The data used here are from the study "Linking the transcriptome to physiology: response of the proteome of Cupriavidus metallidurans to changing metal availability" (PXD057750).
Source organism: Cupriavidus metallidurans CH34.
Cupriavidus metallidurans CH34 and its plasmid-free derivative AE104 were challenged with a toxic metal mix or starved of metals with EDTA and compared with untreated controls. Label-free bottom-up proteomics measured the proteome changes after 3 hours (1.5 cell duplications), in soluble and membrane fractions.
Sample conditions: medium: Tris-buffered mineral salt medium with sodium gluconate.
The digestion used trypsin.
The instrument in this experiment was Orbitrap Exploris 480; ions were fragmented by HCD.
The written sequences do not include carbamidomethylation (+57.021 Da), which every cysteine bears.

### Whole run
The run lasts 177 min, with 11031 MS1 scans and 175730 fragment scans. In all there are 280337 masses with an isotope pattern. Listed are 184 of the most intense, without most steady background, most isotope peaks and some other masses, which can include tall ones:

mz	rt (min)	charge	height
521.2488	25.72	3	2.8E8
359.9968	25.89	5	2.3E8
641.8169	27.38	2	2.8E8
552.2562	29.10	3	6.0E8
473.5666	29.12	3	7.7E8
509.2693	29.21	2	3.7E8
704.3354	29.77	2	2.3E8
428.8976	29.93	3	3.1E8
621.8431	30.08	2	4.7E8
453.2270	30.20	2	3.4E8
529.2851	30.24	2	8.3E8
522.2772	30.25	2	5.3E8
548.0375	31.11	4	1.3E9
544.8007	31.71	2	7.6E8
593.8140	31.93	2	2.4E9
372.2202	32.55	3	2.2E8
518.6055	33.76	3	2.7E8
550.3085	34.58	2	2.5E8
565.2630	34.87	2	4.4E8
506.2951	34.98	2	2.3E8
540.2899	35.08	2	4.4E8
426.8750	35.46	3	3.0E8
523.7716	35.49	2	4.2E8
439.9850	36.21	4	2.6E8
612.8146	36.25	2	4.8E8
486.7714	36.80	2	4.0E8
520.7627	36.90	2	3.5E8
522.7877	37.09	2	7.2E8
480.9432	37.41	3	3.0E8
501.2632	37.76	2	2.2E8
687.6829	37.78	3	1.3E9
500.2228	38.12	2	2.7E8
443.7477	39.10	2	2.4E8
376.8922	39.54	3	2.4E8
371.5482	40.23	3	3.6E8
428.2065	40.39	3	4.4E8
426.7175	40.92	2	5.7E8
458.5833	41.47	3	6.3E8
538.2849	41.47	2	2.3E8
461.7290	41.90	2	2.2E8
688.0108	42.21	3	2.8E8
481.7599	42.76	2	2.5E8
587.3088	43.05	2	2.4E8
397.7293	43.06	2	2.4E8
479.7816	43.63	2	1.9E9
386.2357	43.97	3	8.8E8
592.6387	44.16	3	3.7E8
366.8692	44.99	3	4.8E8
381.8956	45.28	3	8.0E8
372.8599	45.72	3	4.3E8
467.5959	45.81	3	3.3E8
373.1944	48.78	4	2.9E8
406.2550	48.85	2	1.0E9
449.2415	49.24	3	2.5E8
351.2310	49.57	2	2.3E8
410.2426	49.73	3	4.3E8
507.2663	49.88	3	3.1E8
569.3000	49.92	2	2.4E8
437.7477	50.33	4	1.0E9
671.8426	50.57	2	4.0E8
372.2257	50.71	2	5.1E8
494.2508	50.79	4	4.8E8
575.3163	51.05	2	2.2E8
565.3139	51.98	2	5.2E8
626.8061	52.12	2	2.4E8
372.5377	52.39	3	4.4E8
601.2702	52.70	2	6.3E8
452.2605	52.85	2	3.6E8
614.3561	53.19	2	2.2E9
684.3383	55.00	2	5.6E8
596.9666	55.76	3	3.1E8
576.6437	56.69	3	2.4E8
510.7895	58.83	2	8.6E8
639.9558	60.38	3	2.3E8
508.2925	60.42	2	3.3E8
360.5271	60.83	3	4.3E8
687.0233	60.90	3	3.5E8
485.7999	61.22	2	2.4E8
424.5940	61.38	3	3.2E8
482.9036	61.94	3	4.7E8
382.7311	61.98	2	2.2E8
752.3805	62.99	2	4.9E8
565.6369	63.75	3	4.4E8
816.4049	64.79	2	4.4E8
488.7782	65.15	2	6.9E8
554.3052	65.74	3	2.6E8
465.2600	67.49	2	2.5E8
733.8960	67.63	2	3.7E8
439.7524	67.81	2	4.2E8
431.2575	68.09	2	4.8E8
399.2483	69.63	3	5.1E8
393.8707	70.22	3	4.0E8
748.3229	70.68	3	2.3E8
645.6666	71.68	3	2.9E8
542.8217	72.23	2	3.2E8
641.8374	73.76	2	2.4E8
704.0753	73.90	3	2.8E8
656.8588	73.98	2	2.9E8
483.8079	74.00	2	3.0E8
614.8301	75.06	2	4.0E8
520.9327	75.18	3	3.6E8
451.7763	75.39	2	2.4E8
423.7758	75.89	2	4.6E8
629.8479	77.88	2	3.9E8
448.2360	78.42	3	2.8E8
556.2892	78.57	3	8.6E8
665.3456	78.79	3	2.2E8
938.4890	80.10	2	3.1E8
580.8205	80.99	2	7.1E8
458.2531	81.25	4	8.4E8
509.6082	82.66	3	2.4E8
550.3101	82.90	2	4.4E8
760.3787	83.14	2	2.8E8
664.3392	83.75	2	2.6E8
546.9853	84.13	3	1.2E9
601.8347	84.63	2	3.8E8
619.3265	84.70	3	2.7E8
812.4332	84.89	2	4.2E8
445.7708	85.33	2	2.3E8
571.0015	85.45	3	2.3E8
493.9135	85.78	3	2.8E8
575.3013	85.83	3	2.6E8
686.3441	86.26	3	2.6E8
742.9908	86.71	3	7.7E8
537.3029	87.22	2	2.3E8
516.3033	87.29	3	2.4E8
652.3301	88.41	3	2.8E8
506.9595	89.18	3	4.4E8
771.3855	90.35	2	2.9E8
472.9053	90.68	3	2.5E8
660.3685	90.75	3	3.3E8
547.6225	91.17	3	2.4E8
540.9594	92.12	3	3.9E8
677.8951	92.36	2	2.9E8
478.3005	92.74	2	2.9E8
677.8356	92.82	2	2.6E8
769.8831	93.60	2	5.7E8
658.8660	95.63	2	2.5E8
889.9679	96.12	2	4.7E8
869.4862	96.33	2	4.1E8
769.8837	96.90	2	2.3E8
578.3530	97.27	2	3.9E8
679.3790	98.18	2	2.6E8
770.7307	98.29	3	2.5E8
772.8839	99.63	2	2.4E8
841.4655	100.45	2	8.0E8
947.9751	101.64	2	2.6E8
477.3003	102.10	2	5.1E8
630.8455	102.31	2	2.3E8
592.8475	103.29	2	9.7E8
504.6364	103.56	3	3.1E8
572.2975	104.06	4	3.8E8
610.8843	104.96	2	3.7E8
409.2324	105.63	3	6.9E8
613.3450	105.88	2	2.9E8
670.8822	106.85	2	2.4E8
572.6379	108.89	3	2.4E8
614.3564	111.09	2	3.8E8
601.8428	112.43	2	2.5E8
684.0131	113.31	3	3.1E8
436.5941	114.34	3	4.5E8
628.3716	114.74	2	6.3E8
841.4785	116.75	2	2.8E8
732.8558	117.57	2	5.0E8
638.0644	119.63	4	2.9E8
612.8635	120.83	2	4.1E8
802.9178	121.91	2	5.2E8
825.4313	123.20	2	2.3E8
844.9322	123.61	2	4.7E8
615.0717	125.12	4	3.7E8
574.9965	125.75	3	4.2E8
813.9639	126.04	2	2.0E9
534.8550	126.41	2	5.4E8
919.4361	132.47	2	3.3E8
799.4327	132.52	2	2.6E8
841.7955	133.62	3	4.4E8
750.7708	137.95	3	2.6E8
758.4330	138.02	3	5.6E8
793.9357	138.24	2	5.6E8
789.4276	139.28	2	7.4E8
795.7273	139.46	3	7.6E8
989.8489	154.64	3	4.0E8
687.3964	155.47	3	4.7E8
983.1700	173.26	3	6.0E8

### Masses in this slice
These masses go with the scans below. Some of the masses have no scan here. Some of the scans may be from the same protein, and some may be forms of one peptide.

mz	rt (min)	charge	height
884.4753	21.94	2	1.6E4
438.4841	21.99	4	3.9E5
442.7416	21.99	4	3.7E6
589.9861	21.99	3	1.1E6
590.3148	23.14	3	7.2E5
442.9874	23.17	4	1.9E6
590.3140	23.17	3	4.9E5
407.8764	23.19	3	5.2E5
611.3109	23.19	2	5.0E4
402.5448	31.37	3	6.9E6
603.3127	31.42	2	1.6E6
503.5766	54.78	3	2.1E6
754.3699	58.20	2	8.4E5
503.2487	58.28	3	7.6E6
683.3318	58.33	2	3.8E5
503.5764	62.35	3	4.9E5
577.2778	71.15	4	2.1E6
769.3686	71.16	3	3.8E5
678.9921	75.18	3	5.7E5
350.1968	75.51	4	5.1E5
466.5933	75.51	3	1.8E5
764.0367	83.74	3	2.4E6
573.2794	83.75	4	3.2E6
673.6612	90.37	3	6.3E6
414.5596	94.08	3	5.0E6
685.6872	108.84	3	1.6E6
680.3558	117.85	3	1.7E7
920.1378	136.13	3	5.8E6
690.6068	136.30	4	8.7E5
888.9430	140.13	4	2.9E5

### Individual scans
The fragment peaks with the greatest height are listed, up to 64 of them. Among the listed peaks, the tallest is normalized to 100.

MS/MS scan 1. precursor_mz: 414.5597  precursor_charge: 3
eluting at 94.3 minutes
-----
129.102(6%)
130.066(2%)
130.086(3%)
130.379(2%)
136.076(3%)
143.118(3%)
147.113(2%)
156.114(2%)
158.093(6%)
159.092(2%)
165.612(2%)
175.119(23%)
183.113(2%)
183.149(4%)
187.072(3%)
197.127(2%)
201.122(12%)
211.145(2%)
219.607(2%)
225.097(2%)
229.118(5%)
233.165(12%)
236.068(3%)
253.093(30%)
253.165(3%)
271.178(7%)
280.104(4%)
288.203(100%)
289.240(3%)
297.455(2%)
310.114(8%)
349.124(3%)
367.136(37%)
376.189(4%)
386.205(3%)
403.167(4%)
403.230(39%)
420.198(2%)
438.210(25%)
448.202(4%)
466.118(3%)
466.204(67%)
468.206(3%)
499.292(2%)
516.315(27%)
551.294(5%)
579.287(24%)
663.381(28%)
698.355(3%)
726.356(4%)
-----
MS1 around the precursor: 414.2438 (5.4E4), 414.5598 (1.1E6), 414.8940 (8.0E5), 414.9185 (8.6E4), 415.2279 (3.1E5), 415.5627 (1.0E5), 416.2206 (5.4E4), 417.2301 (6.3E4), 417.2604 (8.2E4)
Peak assignments: {"y1-NH3": 158.093, "y1": 175.119, "int ID-CO": 201.122, "a2": 225.097, "int ID": 229.118, "b2": 253.093, "y2-NH3": 271.178, "y2": 288.203, "b3": 310.114, "b4-H2O": 349.124, "b4": 367.136, "int FID": 376.189, "y3-NH3": 386.205, "y3": 403.230, "a5": 438.210, "b5": 466.204, "y4-NH3": 499.292, "y4": 516.315, "a6": 551.294, "b6": 579.287, "y5": 663.381, "b7": 726.356}
Top candidate: DHGGVIFIDLR (confidence 99%)
Protein: Aspartate--tRNA(Asp/Asn) ligase (aspS, Q1LRG2)

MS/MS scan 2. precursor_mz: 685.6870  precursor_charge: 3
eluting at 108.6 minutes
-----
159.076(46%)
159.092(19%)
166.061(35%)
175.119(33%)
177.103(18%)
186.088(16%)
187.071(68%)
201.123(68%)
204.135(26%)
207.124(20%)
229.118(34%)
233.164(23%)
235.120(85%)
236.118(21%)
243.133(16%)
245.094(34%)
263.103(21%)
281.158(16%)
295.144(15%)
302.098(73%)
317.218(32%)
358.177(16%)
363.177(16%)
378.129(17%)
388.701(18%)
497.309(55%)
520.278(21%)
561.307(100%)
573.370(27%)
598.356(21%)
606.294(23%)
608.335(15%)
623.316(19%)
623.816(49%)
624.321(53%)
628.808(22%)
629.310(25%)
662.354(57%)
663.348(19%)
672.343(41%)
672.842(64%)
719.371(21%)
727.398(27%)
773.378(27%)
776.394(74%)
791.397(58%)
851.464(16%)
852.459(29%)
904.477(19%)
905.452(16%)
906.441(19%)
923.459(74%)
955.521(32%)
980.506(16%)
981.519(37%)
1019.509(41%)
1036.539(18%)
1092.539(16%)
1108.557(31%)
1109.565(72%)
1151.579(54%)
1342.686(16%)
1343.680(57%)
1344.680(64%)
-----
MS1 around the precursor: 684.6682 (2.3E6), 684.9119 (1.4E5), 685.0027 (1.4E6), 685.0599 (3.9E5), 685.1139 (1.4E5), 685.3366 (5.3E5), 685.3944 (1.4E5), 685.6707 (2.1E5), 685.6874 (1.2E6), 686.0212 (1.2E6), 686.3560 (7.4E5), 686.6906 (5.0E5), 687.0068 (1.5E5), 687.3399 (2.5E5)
Peak assignments: {"y2": 204.135, "y5(2+)": 281.158, "y3": 317.218, "int PM(+15.99)L": 358.177, "b7(2+)": 388.701, "y5-CH4SO": 497.309, "b4": 520.278, "y5": 561.307, "y6-CH4SO": 598.356, "b11-NH3(2+)": 624.321, "y6": 662.354, "b6": 719.371, "y7-CH4SO": 727.398, "y7-H2O": 773.378, "b7": 776.394, "y7": 791.397, "y8": 904.477, "b8-H2O": 905.452, "b8-NH3": 906.441, "b8": 923.459, "y9": 1019.509, "b9": 1036.539, "b10": 1151.579}
Top candidate: KYLDAQGFIDIETPM(+15.99)LGK (confidence 99%)
Protein: Aspartate--tRNA(Asp/Asn) ligase (aspS, Q1LRG2)

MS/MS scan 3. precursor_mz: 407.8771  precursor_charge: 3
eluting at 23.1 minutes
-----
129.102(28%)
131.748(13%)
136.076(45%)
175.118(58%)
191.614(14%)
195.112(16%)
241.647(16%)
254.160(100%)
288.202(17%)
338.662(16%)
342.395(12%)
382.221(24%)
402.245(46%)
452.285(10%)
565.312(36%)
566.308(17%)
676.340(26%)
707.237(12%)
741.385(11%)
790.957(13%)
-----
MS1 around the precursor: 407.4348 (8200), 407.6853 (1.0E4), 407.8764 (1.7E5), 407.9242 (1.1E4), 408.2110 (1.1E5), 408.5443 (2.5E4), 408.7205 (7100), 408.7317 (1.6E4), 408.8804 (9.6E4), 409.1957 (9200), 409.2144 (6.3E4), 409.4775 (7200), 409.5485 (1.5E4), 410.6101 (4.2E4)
Peak assignments: {"Imm-Y": 136.076, "y1": 175.118, "b3(2+)": 191.614, "b2": 254.160, "y2": 288.202, "b3": 382.221, "y3": 402.245, "y4": 565.312, "y5-NH3": 676.340}
Top candidate: RPQM(+15.99)QYNLR (confidence 99%)
Protein: Aspartate--tRNA(Asp/Asn) ligase (aspS, Q1LRG2)

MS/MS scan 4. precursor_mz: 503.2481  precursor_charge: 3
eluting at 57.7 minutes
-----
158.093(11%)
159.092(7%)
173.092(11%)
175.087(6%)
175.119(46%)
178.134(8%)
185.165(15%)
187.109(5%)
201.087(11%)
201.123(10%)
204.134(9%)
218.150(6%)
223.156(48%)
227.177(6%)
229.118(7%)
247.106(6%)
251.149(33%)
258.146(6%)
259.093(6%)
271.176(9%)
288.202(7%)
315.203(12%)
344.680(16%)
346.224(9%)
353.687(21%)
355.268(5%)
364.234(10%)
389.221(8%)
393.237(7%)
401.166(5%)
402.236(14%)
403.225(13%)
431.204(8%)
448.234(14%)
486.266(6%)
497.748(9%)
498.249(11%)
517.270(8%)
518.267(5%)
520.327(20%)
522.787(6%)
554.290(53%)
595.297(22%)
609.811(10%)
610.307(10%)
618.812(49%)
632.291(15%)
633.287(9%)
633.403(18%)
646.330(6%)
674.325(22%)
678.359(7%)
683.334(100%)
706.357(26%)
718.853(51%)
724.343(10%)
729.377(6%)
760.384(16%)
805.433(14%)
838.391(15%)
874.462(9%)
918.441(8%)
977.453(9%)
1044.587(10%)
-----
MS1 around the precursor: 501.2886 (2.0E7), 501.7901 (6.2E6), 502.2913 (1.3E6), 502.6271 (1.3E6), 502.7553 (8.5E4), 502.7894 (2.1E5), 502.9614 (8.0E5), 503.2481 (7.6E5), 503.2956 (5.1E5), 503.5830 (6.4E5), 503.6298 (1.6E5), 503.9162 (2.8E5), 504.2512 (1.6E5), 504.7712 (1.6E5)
Peak assignments: {"y1-NH3": 158.093, "int AE-CO": 173.092, "y1": 175.119, "int AE": 201.087, "int EE": 259.093, "y2-NH3": 271.176, "y2": 288.202, "b4": 401.166, "y3-NH3": 431.204, "y3": 448.234, "y7(2+)": 497.748, "y7(2+) 13C": 498.249, "y8(2+)": 554.290, "y4": 595.297, "y9-H2O(2+)": 609.811, "y9-H2O(2+) 13C": 610.307, "y9(2+)": 618.812, "y10-H2O(2+)": 674.325, "y10(2+)": 683.334, "y11(2+)": 718.853, "y5": 724.343, "y6": 838.391, "y7-NH3": 977.453}
Top candidate: AAEEIRNEFCIR (confidence 99%)
Protein: Aspartate--tRNA(Asp/Asn) ligase (aspS, Q1LRG2)
Probably co-isolated: HILVGIIKDDSPAK/3 at m/z 502.63, with y2 218.150, b2 251.149, y3 315.203, b3 364.234, y4 402.236, b5 520.327, y6 632.291, y7 760.384

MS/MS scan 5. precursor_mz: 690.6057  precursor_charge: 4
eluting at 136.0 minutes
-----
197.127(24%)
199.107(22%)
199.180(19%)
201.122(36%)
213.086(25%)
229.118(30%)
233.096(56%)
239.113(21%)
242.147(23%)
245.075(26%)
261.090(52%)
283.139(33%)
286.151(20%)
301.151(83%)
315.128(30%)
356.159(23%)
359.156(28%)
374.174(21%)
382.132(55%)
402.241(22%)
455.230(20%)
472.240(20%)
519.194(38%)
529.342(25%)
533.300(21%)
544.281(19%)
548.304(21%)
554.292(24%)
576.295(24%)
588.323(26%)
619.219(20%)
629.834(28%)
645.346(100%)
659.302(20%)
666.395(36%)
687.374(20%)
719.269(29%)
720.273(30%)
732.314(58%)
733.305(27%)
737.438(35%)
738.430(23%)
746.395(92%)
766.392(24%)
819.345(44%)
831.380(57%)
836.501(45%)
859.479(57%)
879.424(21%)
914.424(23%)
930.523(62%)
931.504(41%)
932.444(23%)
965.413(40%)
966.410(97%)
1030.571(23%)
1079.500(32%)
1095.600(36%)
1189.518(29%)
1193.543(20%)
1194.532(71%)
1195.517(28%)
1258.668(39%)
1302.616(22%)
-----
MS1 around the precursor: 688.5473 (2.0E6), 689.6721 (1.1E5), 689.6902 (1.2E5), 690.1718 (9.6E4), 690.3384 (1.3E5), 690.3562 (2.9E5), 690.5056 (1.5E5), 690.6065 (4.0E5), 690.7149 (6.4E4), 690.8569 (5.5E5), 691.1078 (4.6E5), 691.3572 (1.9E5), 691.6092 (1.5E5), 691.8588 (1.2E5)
Peak assignments: {"b2": 239.113, "y2-NH3": 286.151, "int GQE": 315.128, "int TEQ": 359.156, "y3": 402.241, "int TEQL": 472.240, "y4": 588.323, "b5": 619.219, "y5": 645.346, "b6": 732.314, "y6": 746.395, "b7": 831.380, "y7": 859.479, "b8-H2O": 914.424, "y8": 930.523, "b8": 932.444, "b10": 1189.518, "b11": 1302.616}
Top candidate: THYCGLVTEQLIGQEVALTGWVQR at M+1 (confidence 99%)
Protein: Aspartate--tRNA(Asp/Asn) ligase (aspS, Q1LRG2)

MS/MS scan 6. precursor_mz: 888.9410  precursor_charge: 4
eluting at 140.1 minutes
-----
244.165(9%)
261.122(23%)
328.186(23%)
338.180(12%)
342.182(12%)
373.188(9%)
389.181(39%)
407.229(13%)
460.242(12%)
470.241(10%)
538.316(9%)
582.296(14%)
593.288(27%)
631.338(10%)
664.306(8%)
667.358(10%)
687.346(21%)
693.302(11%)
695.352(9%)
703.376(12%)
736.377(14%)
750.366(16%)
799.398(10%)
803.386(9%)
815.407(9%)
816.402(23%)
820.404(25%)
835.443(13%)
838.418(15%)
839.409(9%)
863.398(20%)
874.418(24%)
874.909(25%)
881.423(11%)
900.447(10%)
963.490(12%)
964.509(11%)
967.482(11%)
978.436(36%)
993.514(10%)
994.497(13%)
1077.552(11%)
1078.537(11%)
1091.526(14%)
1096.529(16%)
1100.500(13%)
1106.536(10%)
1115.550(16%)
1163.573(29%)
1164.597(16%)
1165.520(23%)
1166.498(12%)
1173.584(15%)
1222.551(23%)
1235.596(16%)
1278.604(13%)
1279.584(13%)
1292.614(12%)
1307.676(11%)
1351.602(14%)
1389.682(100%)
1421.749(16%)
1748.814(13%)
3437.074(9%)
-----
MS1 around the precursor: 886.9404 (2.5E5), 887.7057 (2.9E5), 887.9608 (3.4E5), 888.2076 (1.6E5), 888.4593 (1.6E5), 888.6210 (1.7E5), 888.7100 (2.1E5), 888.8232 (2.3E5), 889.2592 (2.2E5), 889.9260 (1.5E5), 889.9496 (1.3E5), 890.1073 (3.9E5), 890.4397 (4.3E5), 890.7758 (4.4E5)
Peak assignments: {"y5": 593.288, "y7-NH3": 803.386, "y7": 820.404, "b7-H2O": 863.398, "y15(2+)": 874.418, "b7": 881.423, "b8": 994.497, "b9-H2O": 1077.552, "y10": 1165.520, "y11": 1278.604, "b12": 1421.749}
Top candidate: IEVLCHELTVLNPSVTPPFQLDDDNLSETTR (confidence 90%)
Protein: Aspartate--tRNA(Asp/Asn) ligase (aspS, Q1LRG2)

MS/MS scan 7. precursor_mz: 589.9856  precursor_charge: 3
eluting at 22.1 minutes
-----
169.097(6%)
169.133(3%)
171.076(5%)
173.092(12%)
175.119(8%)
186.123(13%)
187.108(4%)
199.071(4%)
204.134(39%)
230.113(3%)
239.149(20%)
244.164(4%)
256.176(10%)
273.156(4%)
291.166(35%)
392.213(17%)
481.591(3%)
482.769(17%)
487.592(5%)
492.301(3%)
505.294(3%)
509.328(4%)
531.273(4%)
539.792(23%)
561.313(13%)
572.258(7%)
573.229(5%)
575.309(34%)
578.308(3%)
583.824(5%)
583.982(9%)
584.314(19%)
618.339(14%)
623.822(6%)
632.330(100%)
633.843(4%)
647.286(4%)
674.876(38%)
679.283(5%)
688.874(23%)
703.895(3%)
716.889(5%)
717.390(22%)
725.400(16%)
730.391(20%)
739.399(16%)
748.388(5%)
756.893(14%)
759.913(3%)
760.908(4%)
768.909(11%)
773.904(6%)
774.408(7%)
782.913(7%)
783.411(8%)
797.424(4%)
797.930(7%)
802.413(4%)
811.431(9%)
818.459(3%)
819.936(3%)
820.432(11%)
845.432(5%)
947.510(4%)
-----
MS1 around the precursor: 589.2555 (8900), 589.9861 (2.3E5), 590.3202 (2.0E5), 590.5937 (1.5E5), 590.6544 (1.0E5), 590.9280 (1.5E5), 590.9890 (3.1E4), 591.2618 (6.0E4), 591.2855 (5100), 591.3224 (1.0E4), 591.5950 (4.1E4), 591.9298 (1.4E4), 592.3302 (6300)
Peak assignments: {"int PA": 169.097, "y2-H2O": 186.123, "y2-NH3": 187.108, "y2": 204.134, "int AGT": 230.113, "b2-NH3": 239.149, "b2": 256.176, "y3-H2O": 273.156, "y3": 291.166, "y4": 392.213, "b9(2+)": 482.769, "b4-NH3": 492.301, "y5": 505.294, "b4": 509.328, "b10-NH3(2+)": 531.273, "b10(2+)": 539.792, "b11(2+)": 575.309, "precursor-H2O(3+)": 583.982, "precursor-NH3(3+)": 584.314, "b12-NH3(2+)": 623.822, "b12(2+)": 632.330, "b13(2+)": 688.874, "b14-H2O(2+)": 730.391, "b14(2+)": 739.399, "y15(2+)": 756.893, "b15-H2O(2+)": 773.904, "b15-H2O(2+) 13C": 774.408, "b15(2+)": 782.913, "b15(2+) 13C": 783.411, "b16-H2O(2+)": 802.413, "b8-NH3": 818.459, "b9-NH3": 947.510}
Top candidate: VRPRPAGTENANLTSGK (confidence 99%)
Protein: Aspartate--tRNA(Asp/Asn) ligase (aspS, Q1LRG2)

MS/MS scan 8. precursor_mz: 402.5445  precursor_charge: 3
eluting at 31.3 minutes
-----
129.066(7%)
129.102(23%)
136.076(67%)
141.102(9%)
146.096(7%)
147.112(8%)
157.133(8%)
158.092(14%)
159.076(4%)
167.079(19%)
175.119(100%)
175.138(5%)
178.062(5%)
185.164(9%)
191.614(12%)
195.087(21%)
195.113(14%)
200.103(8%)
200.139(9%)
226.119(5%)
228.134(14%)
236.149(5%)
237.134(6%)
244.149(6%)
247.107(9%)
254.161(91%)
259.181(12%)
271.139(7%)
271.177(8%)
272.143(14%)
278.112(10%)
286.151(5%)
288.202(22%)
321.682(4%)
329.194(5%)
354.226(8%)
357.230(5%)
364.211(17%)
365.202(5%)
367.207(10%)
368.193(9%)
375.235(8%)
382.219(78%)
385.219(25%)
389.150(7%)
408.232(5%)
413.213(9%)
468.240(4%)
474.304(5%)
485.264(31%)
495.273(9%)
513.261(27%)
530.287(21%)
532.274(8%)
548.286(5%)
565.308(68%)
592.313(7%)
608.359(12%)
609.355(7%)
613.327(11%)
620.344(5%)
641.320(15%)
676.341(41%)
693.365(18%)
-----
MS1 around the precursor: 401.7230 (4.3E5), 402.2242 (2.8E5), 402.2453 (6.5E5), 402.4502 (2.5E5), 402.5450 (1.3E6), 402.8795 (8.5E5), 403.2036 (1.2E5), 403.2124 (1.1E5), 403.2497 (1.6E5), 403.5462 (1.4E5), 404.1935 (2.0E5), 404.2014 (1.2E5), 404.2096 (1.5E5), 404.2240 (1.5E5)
Relative to scan 3, this peptide measures about 16.00 Da lighter. The peaks in common include that scan's b2, b3, b3(2+), y1, y2 and y4.
Peak assignments: {"Imm-Y": 136.076, "y1-NH3": 158.092, "y1": 175.119, "b3(2+)": 191.614, "int NL-CO": 200.139, "int PQ": 226.119, "int NL": 228.134, "b2-H2O": 236.149, "b2-NH3": 237.134, "b2": 254.161, "y2-NH3": 271.177, "int YN": 278.112, "y2": 288.202, "a3": 354.226, "b3-H2O": 364.211, "b3": 382.219, "y3-NH3": 385.219, "a4": 485.264, "b4": 513.261, "y4-NH3": 548.286, "y4": 565.308, "a5": 613.327, "b5": 641.320, "y5-NH3": 676.341, "y5": 693.365}
Top candidate: RPQMQYNLR (confidence 99%)
Protein: Aspartate--tRNA(Asp/Asn) ligase (aspS, Q1LRG2)

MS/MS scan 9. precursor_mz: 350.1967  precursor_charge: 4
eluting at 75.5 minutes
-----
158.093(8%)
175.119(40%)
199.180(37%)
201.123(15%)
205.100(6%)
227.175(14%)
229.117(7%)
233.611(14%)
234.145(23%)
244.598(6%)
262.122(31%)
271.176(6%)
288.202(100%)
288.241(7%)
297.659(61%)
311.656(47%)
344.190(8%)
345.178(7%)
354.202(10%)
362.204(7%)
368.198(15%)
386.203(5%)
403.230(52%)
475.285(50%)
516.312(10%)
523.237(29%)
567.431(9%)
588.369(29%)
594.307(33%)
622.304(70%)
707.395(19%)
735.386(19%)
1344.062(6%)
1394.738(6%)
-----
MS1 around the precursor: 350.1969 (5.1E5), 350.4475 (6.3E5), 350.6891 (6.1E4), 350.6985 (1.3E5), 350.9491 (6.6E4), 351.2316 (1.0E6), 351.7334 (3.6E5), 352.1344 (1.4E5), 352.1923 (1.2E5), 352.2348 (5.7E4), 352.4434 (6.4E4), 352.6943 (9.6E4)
Against scan 1, this peptide measures about 156.10 Da heavier. Recurring here: that scan's y1, y2, y3 and y4. Moved by the same mass: scan 1's b4 to 523.237 (b5 here), b5 to 622.304 (b6 here), b6 to 735.386 (b7 here).
Peak assignments: {"y1-NH3": 158.093, "y1": 175.119, "int ID-CO": 201.123, "b3(2+)": 205.100, "int ID": 229.117, "b4(2+)": 233.611, "b5(2+)": 262.122, "y2-NH3": 271.176, "y2": 288.202, "b6(2+)": 311.656, "b7(2+)": 368.198, "y3-NH3": 386.203, "y3": 403.230, "y4": 516.312, "b5": 523.237, "a6": 594.307, "b6": 622.304, "a7": 707.395, "b7": 735.386}
Top candidate: RDHGGVIFIDLR (confidence 99%)
Protein: Aspartate--tRNA(Asp/Asn) ligase (aspS, Q1LRG2)

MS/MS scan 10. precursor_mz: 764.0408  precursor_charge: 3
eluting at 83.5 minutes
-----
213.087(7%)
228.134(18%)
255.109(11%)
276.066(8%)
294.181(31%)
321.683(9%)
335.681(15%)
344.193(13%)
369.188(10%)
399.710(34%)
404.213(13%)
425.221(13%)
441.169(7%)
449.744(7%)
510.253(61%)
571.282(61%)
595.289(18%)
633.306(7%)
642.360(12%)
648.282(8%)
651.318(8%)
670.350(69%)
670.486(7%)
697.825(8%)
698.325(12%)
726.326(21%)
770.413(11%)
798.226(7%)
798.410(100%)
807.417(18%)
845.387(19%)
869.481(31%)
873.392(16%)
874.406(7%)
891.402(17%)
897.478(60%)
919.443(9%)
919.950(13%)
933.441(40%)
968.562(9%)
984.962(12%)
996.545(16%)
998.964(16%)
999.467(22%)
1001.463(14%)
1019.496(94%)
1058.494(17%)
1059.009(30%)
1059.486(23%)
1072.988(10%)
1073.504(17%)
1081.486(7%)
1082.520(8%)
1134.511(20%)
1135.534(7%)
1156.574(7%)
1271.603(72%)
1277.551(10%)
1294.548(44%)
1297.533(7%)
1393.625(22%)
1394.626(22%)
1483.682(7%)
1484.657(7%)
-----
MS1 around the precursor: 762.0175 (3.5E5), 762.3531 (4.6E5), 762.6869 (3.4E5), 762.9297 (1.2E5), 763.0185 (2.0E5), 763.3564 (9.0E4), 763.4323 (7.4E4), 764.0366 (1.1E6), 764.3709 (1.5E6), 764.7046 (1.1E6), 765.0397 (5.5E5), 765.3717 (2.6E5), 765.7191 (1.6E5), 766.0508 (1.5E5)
Peak assignments: {"int DP": 213.087, "int VQ": 228.134, "b2-NH3": 255.109, "int CD": 276.066, "y2": 294.181, "b6(2+)": 335.681, "int PDR": 369.188, "b7(2+)": 399.710, "y6(2+)": 404.213, "y3": 425.221, "b4-NH3": 441.169, "y8(2+)": 510.253, "b5": 571.282, "y5-H2O": 633.306, "a6": 642.360, "y5": 651.318, "b6": 670.350, "int PDRPEM": 726.326, "a7": 770.413, "b7": 798.410, "y6": 807.417, "a8": 869.481, "b8": 897.478, "b16(2+)": 933.441, "b9": 996.545, "b17(2+)": 998.964, "b17(2+) 13C": 999.467, "y8": 1019.496, "b10": 1156.574, "b11": 1271.603, "y10": 1294.548, "y11": 1393.625, "y11 13C": 1394.626, "b13": 1483.682}
Top candidate: DREGLVQVVCDPDRPEMFK (confidence 90%)
Protein: Aspartate--tRNA(Asp/Asn) ligase (aspS, Q1LRG2)

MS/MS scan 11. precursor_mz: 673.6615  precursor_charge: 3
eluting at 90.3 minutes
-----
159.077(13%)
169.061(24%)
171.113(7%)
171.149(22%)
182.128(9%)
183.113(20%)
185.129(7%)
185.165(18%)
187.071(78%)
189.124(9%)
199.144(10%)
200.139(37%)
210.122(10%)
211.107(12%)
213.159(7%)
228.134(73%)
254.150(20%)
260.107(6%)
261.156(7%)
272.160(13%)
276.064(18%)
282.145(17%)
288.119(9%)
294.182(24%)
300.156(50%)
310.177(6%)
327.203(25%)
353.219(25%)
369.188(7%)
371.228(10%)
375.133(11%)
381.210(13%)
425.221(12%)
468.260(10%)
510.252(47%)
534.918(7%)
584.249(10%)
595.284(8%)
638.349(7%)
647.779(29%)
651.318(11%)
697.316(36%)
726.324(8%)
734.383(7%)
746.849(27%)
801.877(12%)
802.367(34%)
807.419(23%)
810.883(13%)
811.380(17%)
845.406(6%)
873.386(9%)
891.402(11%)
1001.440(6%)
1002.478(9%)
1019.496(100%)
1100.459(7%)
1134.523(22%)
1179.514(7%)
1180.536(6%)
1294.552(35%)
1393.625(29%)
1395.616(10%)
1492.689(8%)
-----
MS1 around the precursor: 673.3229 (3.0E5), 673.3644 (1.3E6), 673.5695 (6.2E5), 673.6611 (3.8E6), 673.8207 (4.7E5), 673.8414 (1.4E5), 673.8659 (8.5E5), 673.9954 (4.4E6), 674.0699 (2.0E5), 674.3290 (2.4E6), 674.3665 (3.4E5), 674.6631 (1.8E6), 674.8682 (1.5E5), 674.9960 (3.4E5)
Against scan 10, this peptide measures about 271.14 Da lighter. The peaks in common include that scan's y2, y3, y5, y6, y8, y8(2+), y10 and y11.
Peak assignments: {"a2": 159.077, "b2-H2O": 169.061, "int GL": 171.113, "int VV-CO": 171.149, "int LV-CO": 185.165, "b2": 187.071, "int VV": 199.144, "int VQ-CO": 200.139, "int LV": 213.159, "int VQ": 228.134, "int VC": 260.107, "a3": 272.160, "int CD": 276.064, "b3-H2O": 282.145, "y2": 294.182, "b3": 300.156, "int VQV": 327.203, "int PDR": 369.188, "int VCD": 375.133, "b4-H2O": 381.210, "y3": 425.221, "y8(2+)": 510.252, "int PDRPE": 595.284, "y10(2+)": 647.779, "y5": 651.318, "y11(2+)": 697.316, "int PDRPEM": 726.324, "y12(2+)": 746.849, "y13-H2O(2+)": 801.877, "y13-NH3(2+)": 802.367, "y6": 807.419, "y13(2+)": 810.883, "y13(2+) 13C": 811.380, "y8-NH3": 1002.478, "y8": 1019.496, "y9": 1134.523, "y10": 1294.552, "y11": 1393.625, "y12": 1492.689}
Top candidate: EGLVQVVCDPDRPEMFK (confidence 99%)
Protein: Aspartate--tRNA(Asp/Asn) ligase (aspS, Q1LRG2)

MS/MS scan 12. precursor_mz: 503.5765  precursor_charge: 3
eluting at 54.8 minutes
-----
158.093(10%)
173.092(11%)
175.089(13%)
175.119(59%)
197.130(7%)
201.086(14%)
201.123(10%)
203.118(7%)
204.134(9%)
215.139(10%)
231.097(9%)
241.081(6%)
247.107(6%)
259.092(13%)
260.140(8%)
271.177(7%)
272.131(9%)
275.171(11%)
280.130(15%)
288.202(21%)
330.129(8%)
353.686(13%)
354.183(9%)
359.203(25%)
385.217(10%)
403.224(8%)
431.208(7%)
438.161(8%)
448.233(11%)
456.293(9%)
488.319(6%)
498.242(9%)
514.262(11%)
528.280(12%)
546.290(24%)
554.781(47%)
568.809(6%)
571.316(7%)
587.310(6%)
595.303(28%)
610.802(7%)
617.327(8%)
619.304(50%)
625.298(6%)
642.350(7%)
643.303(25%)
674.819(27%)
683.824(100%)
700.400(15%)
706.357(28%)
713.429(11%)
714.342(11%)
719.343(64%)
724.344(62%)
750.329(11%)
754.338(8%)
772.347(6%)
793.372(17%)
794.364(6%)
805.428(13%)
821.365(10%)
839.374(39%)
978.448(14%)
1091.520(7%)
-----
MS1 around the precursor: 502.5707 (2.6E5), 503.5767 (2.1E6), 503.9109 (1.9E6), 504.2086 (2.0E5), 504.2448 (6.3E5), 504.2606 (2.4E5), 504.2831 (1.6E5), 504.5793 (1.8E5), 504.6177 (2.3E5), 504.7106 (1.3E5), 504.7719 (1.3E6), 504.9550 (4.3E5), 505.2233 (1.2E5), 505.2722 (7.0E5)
Against scan 4, the neutral mass is about 0.99 Da heavier. Recurring here: that scan's y1, y2, y3, y4 and y5. Shifted by that mass, divided by the ion's charge: that scan's y6 to 839.374, y7(2+) to 498.242, y8(2+) to 554.781, y9(2+) to 619.304, y10(2+) to 683.824.
Peak assignments: {"y1-NH3": 158.093, "int AE-CO": 173.092, "y1": 175.119, "int AE": 201.086, "int EE-CO": 231.097, "int EE-H2O": 241.081, "int EE": 259.092, "y2-NH3": 271.177, "y2": 288.202, "int AEE": 330.129, "int IRN(+0.98)": 385.217, "y3-NH3": 431.208, "y3": 448.233, "y7(2+)": 498.242, "int EIRN(+0.98)": 514.262, "int EEIR": 528.280, "y8(2+)": 554.781, "y4": 595.303, "y9(2+)": 619.304, "y10-H2O(2+)": 674.819, "y10(2+)": 683.824, "y11(2+)": 719.343, "y5": 724.344, "y6-H2O": 821.365, "y6": 839.374, "y7-NH3": 978.448, "y8-NH3": 1091.520}
Top candidate: AAEEIRN(+0.98)EFCIR (confidence 99%)
Protein: Aspartate--tRNA(Asp/Asn) ligase (aspS, Q1LRG2)

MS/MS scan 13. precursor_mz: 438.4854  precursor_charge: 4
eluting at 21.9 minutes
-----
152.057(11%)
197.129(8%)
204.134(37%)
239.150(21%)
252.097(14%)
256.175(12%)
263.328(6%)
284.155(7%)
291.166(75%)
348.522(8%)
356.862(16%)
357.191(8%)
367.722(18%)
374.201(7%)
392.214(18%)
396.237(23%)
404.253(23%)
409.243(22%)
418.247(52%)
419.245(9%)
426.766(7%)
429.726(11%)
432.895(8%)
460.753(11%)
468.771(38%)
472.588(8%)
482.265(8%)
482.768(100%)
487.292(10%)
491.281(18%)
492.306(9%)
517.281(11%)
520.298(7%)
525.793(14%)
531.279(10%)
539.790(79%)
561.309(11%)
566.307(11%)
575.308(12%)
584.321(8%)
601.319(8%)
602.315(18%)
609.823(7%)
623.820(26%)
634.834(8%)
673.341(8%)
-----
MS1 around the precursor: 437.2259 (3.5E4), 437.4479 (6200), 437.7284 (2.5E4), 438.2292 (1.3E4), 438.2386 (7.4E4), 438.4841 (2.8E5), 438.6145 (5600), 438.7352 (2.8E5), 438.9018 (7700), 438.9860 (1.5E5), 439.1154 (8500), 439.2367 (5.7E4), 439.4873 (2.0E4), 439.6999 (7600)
Against scan 7, the neutral mass is about 17.02 Da lighter. The peaks in common include scan 7's b2, b9(2+), b10(2+), b11(2+), y2, y3 and y4. Moved by the same mass, divided by the ion's charge: that scan's b12(2+) to 623.820.
Peak assignments: {"y2": 204.134, "b2-NH3": 239.150, "b2": 256.175, "y3": 291.166, "b7(2+)": 367.722, "y4-H2O": 374.201, "y4": 392.214, "b8-H2O(2+)": 409.243, "b8(2+)": 418.247, "b9(2+)": 482.768, "y5-H2O": 487.292, "b4-NH3": 492.306, "b10-NH3(2+)": 531.279, "b10(2+)": 539.790, "b11-H2O(2+)": 566.307, "b11(2+)": 575.308, "y6": 602.315, "b12(2+)": 623.820, "y7": 673.341}
Top candidate: VRPRPAGTENAN(-17.03)LTSGK (confidence 75%)
Protein: Aspartate--tRNA(Asp/Asn) ligase (aspS, Q1LRG2), if the peptide is right

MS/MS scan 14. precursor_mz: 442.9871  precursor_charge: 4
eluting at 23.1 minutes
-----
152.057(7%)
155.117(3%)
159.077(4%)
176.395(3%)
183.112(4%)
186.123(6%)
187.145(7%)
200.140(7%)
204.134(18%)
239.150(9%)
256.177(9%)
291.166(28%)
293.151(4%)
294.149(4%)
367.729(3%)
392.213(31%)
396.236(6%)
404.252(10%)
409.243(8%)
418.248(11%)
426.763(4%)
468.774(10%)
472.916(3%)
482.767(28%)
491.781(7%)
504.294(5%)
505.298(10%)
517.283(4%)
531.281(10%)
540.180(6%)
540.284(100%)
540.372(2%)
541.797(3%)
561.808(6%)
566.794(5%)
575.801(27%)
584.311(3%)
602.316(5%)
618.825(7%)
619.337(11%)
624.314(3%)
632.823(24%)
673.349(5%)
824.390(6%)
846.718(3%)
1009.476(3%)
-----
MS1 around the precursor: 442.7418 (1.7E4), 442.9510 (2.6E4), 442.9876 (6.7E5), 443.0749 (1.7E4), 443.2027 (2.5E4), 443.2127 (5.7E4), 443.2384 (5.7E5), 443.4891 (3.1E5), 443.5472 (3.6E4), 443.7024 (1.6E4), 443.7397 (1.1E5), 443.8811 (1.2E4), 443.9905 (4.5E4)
Compared with scan 7, this peptide measures about 0.98 Da heavier. Shared peaks include that scan's b2, b9(2+), y2, y3, y4 and y5. Shifted by that mass, divided by the ion's charge: that scan's b10(2+) to 540.284, b11(2+) to 575.801, b12(2+) to 632.823.
Peak assignments: {"int GT": 159.077, "y2-H2O": 186.123, "y2": 204.134, "b2-NH3": 239.150, "b2": 256.177, "y3": 291.166, "b7(2+)": 367.729, "y4": 392.213, "b8-H2O(2+)": 409.243, "b8(2+)": 418.248, "b9(2+)": 482.767, "y5": 505.298, "b10-H2O(2+)": 531.281, "b10(2+)": 540.284, "b11-H2O(2+)": 566.794, "b11(2+)": 575.801, "y6-NH3": 602.316, "y6": 619.337, "b12-NH3(2+)": 624.314, "b12(2+)": 632.823, "y7-NH3": 673.349}
Top candidate: VRPRPAGTEN(+0.98)ANLTSGK (confidence 99%)
Protein: Aspartate--tRNA(Asp/Asn) ligase (aspS, Q1LRG2)

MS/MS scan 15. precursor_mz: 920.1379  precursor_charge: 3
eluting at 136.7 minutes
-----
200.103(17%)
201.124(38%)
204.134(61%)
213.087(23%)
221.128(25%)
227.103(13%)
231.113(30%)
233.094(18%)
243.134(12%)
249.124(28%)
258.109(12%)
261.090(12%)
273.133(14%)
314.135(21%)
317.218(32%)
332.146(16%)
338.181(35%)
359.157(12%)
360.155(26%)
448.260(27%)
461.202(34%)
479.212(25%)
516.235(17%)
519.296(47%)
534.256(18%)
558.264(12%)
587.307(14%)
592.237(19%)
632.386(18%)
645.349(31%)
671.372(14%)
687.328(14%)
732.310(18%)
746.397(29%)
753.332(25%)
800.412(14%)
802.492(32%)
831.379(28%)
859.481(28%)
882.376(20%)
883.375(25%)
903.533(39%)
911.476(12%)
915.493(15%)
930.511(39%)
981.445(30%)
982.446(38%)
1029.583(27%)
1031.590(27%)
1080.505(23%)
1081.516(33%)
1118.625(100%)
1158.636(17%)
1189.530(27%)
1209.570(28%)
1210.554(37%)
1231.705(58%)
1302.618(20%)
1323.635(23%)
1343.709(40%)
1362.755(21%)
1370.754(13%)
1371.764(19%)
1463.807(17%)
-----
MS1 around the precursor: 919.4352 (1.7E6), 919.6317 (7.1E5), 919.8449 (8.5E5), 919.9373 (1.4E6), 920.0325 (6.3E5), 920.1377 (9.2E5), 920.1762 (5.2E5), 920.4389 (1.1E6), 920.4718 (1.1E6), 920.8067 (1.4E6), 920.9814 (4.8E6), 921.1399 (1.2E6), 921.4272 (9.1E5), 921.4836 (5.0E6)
Peak assignments: {"y5": 645.349, "b6": 732.310, "y6": 746.397, "b7": 831.379, "y7": 859.481, "y8": 930.511, "y9": 1029.583, "y10": 1158.636, "b10": 1189.530, "b11": 1302.618, "y12": 1343.709}
Top candidate: THYCGLVTEQLIGQEVALTGWVQR (confidence 90%)
Protein: Aspartate--tRNA(Asp/Asn) ligase (aspS, Q1LRG2)

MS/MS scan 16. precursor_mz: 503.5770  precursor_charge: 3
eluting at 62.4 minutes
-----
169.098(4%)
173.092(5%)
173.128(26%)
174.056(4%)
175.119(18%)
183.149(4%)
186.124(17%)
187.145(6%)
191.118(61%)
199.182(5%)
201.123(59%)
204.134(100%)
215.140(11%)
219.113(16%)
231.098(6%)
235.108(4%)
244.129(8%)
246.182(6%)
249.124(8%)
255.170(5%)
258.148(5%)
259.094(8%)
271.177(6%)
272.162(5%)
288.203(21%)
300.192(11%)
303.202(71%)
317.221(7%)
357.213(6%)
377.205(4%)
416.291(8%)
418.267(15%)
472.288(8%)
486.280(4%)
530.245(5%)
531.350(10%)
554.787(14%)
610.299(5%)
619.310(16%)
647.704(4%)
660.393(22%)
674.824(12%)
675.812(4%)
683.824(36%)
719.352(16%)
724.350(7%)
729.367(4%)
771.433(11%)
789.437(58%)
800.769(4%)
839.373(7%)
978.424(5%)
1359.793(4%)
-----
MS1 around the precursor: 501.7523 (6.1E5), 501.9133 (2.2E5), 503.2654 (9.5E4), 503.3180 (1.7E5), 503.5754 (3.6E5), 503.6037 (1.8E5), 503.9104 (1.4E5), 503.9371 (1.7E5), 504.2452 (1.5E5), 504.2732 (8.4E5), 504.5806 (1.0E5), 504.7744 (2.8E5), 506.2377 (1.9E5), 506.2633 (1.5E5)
Same precursor as scan 12, but 8 min later. Shared peaks include scan 12's y1, y2, y5, y6, y8(2+), y9(2+), y10(2+) and y11(2+).
Peak assignments: {"y1": 175.119, "a3": 244.129, "y2-NH3": 271.177, "y2": 288.203, "y8(2+)": 554.787, "y9-H2O(2+)": 610.299, "y9(2+)": 619.310, "y10-H2O(2+)": 674.824, "y10(2+)": 683.824, "y11(2+)": 719.352, "y5": 724.350, "y6": 839.373}
Top candidate: AAEEIRN(+0.98)EFCIR (confidence 98%)
Protein: Aspartate--tRNA(Asp/Asn) ligase (aspS, Q1LRG2)

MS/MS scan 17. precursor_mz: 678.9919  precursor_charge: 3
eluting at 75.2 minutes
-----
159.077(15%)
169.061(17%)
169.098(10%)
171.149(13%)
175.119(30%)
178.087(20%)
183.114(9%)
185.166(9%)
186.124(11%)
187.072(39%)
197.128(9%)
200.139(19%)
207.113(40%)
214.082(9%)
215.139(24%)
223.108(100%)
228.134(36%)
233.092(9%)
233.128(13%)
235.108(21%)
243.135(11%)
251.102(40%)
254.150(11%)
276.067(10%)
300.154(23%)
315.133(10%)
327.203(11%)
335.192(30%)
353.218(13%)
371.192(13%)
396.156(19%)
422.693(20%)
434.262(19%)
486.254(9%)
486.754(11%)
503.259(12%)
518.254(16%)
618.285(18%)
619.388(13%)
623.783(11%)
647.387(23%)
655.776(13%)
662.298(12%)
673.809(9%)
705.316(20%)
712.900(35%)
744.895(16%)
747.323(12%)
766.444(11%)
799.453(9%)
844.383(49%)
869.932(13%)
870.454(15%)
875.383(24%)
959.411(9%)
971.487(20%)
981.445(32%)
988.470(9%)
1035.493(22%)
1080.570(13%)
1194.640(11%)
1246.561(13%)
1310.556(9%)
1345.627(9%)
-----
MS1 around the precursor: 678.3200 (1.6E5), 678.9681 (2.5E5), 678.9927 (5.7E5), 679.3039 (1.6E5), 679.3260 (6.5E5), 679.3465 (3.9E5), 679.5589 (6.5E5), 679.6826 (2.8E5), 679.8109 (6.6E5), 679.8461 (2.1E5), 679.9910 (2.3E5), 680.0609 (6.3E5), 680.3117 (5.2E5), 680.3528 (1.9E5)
Compared with scan 11, this peptide measures about 15.99 Da heavier. Recurring here: that scan's b2 and b3. Shifted by that mass, divided by the ion's charge: that scan's y8 to 1035.493, y8(2+) to 518.254, y10 to 1310.556, y10(2+) to 655.776, y11(2+) to 705.316.
Peak assignments: {"a2": 159.077, "b2-H2O": 169.061, "b2": 187.072, "b3": 300.154, "y8-CH4SO(2+)": 486.254, "y8-CH4SO(2+) 13C": 486.754, "y8(2+)": 518.254, "y10-CH4SO(2+)": 623.783, "y10(2+)": 655.776, "y11(2+)": 705.316, "y8": 1035.493, "y10-CH4SO": 1246.561, "y10": 1310.556, "y11-CH4SO": 1345.627}
Top candidate: EGLVQVVCDPDRPEM(+15.99)FK (confidence 90%)
Protein: Aspartate--tRNA(Asp/Asn) ligase (aspS, Q1LRG2)

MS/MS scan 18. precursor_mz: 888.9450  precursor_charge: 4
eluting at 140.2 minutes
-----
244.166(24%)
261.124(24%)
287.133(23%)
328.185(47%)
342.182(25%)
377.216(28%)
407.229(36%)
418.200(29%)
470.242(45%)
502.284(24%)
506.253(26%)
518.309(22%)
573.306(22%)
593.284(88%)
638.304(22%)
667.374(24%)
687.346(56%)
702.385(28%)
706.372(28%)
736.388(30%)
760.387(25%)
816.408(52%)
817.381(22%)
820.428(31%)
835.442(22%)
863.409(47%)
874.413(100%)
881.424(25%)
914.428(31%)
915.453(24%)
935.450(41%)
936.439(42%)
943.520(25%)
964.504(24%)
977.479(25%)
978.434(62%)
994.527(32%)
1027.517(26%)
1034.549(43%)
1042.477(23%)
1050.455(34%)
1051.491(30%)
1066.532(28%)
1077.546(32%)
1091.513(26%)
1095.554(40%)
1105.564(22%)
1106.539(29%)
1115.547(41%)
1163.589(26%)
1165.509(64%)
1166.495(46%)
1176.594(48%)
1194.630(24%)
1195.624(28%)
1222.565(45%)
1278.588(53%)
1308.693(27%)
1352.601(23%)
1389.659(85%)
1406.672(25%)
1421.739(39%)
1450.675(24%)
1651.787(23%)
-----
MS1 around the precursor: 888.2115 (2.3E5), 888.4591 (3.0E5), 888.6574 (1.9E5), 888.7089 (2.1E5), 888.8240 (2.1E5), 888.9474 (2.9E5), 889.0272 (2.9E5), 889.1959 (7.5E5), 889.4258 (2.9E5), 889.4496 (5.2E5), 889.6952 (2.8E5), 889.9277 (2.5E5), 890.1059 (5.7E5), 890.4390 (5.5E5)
The same precursor as scan 6 and at about the same time. Shared peaks include scan 6's b7, b12, y5, y10, y11 and y15(2+).
Peak assignments: {"int PPF": 342.182, "y3": 377.216, "int PPFQ": 470.242, "y4": 506.253, "y5": 593.284, "b12-H2O(2+)": 702.385, "y6": 706.372, "y14-NH3(2+)": 817.381, "y7": 820.428, "b7-H2O": 863.409, "y15(2+)": 874.413, "b7": 881.424, "y8": 935.450, "y9": 1050.455, "b9-H2O": 1077.546, "b9": 1095.554, "y10": 1165.509, "b10-H2O": 1176.594, "b10": 1194.630, "b10 13C": 1195.624, "y11": 1278.588, "b12": 1421.739}
Top candidate: IEVLCHELTVLNPSVTPPFQLDDDNLSETTR (confidence 90%)
Protein: Aspartate--tRNA(Asp/Asn) ligase (aspS, Q1LRG2)

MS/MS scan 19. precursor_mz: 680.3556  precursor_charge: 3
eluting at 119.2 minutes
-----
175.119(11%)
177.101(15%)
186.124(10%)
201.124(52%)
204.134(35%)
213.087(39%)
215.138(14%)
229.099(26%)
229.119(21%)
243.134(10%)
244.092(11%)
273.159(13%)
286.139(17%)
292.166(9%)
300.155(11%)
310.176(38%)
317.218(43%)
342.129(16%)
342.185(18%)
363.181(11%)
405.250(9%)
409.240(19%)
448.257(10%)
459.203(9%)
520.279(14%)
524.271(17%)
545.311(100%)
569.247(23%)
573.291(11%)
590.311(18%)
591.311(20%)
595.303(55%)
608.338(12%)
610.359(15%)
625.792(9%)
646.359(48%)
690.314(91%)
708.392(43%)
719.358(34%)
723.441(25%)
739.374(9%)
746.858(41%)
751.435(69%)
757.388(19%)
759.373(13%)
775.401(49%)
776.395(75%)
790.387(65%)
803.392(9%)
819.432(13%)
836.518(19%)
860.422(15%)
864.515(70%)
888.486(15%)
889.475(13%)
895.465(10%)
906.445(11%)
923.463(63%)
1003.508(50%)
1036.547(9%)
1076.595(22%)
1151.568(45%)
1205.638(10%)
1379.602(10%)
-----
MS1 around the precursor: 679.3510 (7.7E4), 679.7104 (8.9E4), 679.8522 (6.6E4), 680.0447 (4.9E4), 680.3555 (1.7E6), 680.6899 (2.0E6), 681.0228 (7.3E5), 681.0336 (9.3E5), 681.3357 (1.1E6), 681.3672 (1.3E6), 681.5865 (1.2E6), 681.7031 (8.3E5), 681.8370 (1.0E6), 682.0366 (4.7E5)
Compared with scan 2, this peptide measures about 15.99 Da lighter. Recurring here: scan 2's b4, b7, b8, b9, b10, y2 and y3. Moved by the same mass, divided by the ion's charge: that scan's y5 to 545.311, y5(2+) to 273.159, y6 to 646.359, y7 to 775.401, y8 to 888.486.
Peak assignments: {"y2-H2O": 186.124, "y2": 204.134, "y5(2+)": 273.159, "b2": 292.166, "int LDA": 300.155, "y3": 317.218, "int PML": 342.185, "b3": 405.250, "y4": 448.257, "b4": 520.279, "y5": 545.311, "b5": 591.311, "y6": 646.359, "y7-H2O": 757.388, "b7-NH3": 759.373, "y7": 775.401, "b7": 776.395, "y8": 888.486, "a8": 895.465, "b8-NH3": 906.445, "b8": 923.463, "y9": 1003.508, "b9": 1036.547, "b10": 1151.568}
Top candidate: KYLDAQGFIDIETPMLGK (confidence 99%)
Protein: Aspartate--tRNA(Asp/Asn) ligase (aspS, Q1LRG2)

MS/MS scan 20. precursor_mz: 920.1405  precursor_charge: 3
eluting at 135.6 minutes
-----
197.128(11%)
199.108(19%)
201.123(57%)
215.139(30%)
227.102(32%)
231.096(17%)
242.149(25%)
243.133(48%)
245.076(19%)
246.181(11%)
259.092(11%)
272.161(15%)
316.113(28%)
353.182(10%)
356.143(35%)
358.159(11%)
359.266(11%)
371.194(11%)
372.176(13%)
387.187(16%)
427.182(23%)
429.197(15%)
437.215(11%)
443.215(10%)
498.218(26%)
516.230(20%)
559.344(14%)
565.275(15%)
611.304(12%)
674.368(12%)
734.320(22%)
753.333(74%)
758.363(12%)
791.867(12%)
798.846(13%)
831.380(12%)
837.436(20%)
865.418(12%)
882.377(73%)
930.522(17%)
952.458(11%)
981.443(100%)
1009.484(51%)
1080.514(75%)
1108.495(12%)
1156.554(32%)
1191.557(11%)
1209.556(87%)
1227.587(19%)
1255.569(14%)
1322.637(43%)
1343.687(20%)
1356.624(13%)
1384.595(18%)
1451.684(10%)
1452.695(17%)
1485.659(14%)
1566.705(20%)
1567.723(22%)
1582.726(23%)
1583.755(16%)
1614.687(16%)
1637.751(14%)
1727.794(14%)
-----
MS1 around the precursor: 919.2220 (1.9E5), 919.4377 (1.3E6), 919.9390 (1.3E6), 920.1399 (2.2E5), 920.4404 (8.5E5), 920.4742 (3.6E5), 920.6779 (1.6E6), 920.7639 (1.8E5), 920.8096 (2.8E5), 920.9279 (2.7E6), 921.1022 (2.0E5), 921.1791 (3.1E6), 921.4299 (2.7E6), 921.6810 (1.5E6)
The same precursor as scan 15. Shared peaks include scan 15's b7, y8 and y12.
Peak assignments: {"b7": 831.380, "b15(2+)": 865.418, "y8": 930.522, "y12": 1343.687, "b14-NH3": 1583.755}
Top candidate: THYCGLVTEQLIGQEVALTGWVQR (confidence 60%)
Protein: Aspartate--tRNA(Asp/Asn) ligase (aspS, Q1LRG2), if the peptide is right
Probably co-isolated: IEEALDGHDAGFETELQLEPEEAFGDYDAELVK/4 at m/z 920.68, with b2 243.133, y2 246.181, y3 359.266, b3 372.176, b4 443.215, y5 559.344, y6 674.368, y7 837.436, y8 952.458, y9 1009.484, b11 1108.495, y10 1156.554, y11 1227.587, y12 1356.624, b13 1384.595, b14 1485.659, y14 1582.726, b15 1614.687

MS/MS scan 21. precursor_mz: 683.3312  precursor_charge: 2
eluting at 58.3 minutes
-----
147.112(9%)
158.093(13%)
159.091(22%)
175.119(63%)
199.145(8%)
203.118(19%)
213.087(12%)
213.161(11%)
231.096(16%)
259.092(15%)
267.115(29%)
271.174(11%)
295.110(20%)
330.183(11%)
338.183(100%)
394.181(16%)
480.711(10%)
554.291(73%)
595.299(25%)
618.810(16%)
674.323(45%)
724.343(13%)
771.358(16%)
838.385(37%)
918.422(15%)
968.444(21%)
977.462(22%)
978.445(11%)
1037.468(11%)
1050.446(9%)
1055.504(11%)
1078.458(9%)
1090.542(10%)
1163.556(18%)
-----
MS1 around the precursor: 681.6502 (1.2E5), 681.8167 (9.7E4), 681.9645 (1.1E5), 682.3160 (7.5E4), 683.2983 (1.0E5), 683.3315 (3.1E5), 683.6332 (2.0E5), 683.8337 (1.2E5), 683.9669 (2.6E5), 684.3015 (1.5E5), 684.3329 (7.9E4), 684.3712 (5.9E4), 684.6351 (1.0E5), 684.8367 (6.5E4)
Against scan 4, this peptide measures about 142.07 Da lighter. Recurring here: scan 4's y1, y4, y5, y6, y8(2+) and y9(2+). Shifted by that mass: that scan's b4 to 259.092 (b2 here).
Peak assignments: {"y1-NH3": 158.093, "y1": 175.119, "a2": 231.096, "b2": 259.092, "y2-NH3": 271.174, "y8(2+)": 554.291, "y4": 595.299, "y9(2+)": 618.810, "precursor-H2O(2+)": 674.323, "y5": 724.343, "b6": 771.358, "y6": 838.385, "b7": 918.422, "y7-NH3": 977.462, "b8": 1078.458, "y8-NH3": 1090.542}
Top candidate: EEIRNEFCIR (confidence 99%)
Protein: Aspartate--tRNA(Asp/Asn) ligase (aspS, Q1LRG2)

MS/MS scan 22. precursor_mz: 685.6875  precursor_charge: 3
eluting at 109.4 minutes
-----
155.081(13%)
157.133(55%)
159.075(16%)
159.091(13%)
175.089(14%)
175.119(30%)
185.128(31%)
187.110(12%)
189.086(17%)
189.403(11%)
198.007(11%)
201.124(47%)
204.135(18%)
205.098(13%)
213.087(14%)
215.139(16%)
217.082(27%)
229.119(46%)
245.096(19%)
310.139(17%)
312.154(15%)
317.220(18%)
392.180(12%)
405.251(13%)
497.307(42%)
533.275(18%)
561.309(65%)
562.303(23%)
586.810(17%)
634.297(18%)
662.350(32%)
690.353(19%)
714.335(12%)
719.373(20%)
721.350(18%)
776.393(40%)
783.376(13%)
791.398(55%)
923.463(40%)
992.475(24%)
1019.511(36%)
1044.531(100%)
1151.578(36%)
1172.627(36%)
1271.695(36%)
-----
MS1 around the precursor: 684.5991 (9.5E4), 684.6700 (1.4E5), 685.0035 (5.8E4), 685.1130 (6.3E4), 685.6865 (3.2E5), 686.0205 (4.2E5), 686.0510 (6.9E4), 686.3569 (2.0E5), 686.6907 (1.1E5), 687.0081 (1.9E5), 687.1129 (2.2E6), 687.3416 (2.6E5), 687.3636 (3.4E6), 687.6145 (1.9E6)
Same precursor as scan 2. Recurring here: scan 2's b8, b10, y2, y3, y5, y6, y7 and y9.
Peak assignments: {"y2-NH3": 187.110, "y2": 204.135, "y3": 317.220, "int YLD": 392.180, "b3": 405.251, "y5-CH4SO": 497.307, "y5": 561.309, "y6": 662.350, "b6": 719.373, "b7": 776.393, "y7": 791.398, "b8": 923.463, "y9": 1019.511, "b10": 1151.578}
Top candidate: KYLDAQGFIDIETPM(+15.99)LGK (confidence 99%)
Protein: Aspartate--tRNA(Asp/Asn) ligase (aspS, Q1LRG2)

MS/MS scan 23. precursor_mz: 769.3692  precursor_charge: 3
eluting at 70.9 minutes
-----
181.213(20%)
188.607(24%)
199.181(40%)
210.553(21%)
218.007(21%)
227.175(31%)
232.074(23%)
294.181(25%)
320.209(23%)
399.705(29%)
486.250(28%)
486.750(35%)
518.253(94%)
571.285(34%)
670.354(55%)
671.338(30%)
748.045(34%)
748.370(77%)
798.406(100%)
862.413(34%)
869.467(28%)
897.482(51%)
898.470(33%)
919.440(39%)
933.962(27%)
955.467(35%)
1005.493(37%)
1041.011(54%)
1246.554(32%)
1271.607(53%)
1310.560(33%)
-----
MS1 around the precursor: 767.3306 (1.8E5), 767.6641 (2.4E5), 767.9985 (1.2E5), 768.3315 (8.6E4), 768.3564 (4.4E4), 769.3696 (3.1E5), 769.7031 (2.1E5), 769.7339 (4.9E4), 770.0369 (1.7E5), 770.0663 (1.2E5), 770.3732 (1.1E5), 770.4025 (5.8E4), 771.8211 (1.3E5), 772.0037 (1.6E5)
Relative to scan 10, the neutral mass is about 15.99 Da heavier. Shared peaks include that scan's b5, b6, b7, b7(2+), b8, b11 and y2. Shifted by that mass, divided by the ion's charge: that scan's y8(2+) to 518.253, y10 to 1310.560.
Peak assignments: {"y2": 294.181, "b7(2+)": 399.705, "y8-CH4SO(2+)": 486.250, "y8(2+)": 518.253, "b5": 571.285, "b6": 670.354, "b7": 798.406, "b8": 897.482, "y10-CH4SO": 1246.554, "b11": 1271.607, "y10": 1310.560}
Top candidate: DREGLVQVVCDPDRPEM(+15.99)FK (confidence 90%)
Protein: Aspartate--tRNA(Asp/Asn) ligase (aspS, Q1LRG2)

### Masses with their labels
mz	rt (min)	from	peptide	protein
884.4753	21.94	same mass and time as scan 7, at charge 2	VRPRPAGTENANLTSGK	aspS
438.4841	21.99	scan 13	VRPRPAGTENAN(-17.03)LTSGK (uncertain)	aspS, if the peptide is right
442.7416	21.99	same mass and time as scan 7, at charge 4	VRPRPAGTENANLTSGK	aspS
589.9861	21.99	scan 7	VRPRPAGTENANLTSGK	aspS
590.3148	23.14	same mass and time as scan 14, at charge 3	VRPRPAGTEN(+0.98)ANLTSGK	aspS
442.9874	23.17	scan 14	VRPRPAGTEN(+0.98)ANLTSGK	aspS
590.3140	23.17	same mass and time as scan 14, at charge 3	VRPRPAGTEN(+0.98)ANLTSGK	aspS
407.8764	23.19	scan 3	RPQM(+15.99)QYNLR	aspS
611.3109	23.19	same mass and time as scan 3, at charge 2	RPQM(+15.99)QYNLR	aspS
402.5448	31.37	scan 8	RPQMQYNLR	aspS
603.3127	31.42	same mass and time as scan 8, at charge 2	RPQMQYNLR	aspS
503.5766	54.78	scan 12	AAEEIRN(+0.98)EFCIR	aspS
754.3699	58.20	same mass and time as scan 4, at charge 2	AAEEIRNEFCIR	aspS
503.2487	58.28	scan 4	AAEEIRNEFCIR	aspS
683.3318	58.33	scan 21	EEIRNEFCIR	aspS
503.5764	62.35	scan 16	AAEEIRN(+0.98)EFCIR	aspS
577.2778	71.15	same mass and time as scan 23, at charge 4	DREGLVQVVCDPDRPEM(+15.99)FK	aspS
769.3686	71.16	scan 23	DREGLVQVVCDPDRPEM(+15.99)FK	aspS
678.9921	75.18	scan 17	EGLVQVVCDPDRPEM(+15.99)FK	aspS
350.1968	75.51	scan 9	RDHGGVIFIDLR	aspS
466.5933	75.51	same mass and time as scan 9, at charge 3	RDHGGVIFIDLR	aspS
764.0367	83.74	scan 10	DREGLVQVVCDPDRPEMFK	aspS
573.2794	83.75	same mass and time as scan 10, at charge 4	DREGLVQVVCDPDRPEMFK	aspS
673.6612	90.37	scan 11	EGLVQVVCDPDRPEMFK	aspS
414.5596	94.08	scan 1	DHGGVIFIDLR	aspS
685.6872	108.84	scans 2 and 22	KYLDAQGFIDIETPM(+15.99)LGK	aspS
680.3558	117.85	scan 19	KYLDAQGFIDIETPMLGK	aspS
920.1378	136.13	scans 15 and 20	THYCGLVTEQLIGQEVALTGWVQR	aspS
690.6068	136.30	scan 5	THYCGLVTEQLIGQEVALTGWVQR at M+1	aspS
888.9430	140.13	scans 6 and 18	IEVLCHELTVLNPSVTPPFQLDDDNLSETTR	aspS

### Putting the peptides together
- Scans 1, 2, 3, 4, 5, 6, 7, 8, 9, 10, 11, 12, 14, 15, 16, 17, 18, 19, 21, 22 and 23: 11 peptides of Aspartate--tRNA(Asp/Asn) ligase (aspS, Q1LRG2). These scans cover residues 6-29, 31-73, 78-125, 135-143 and 154-171 of its 602 residues. Scans 13 and 20 may belong here too.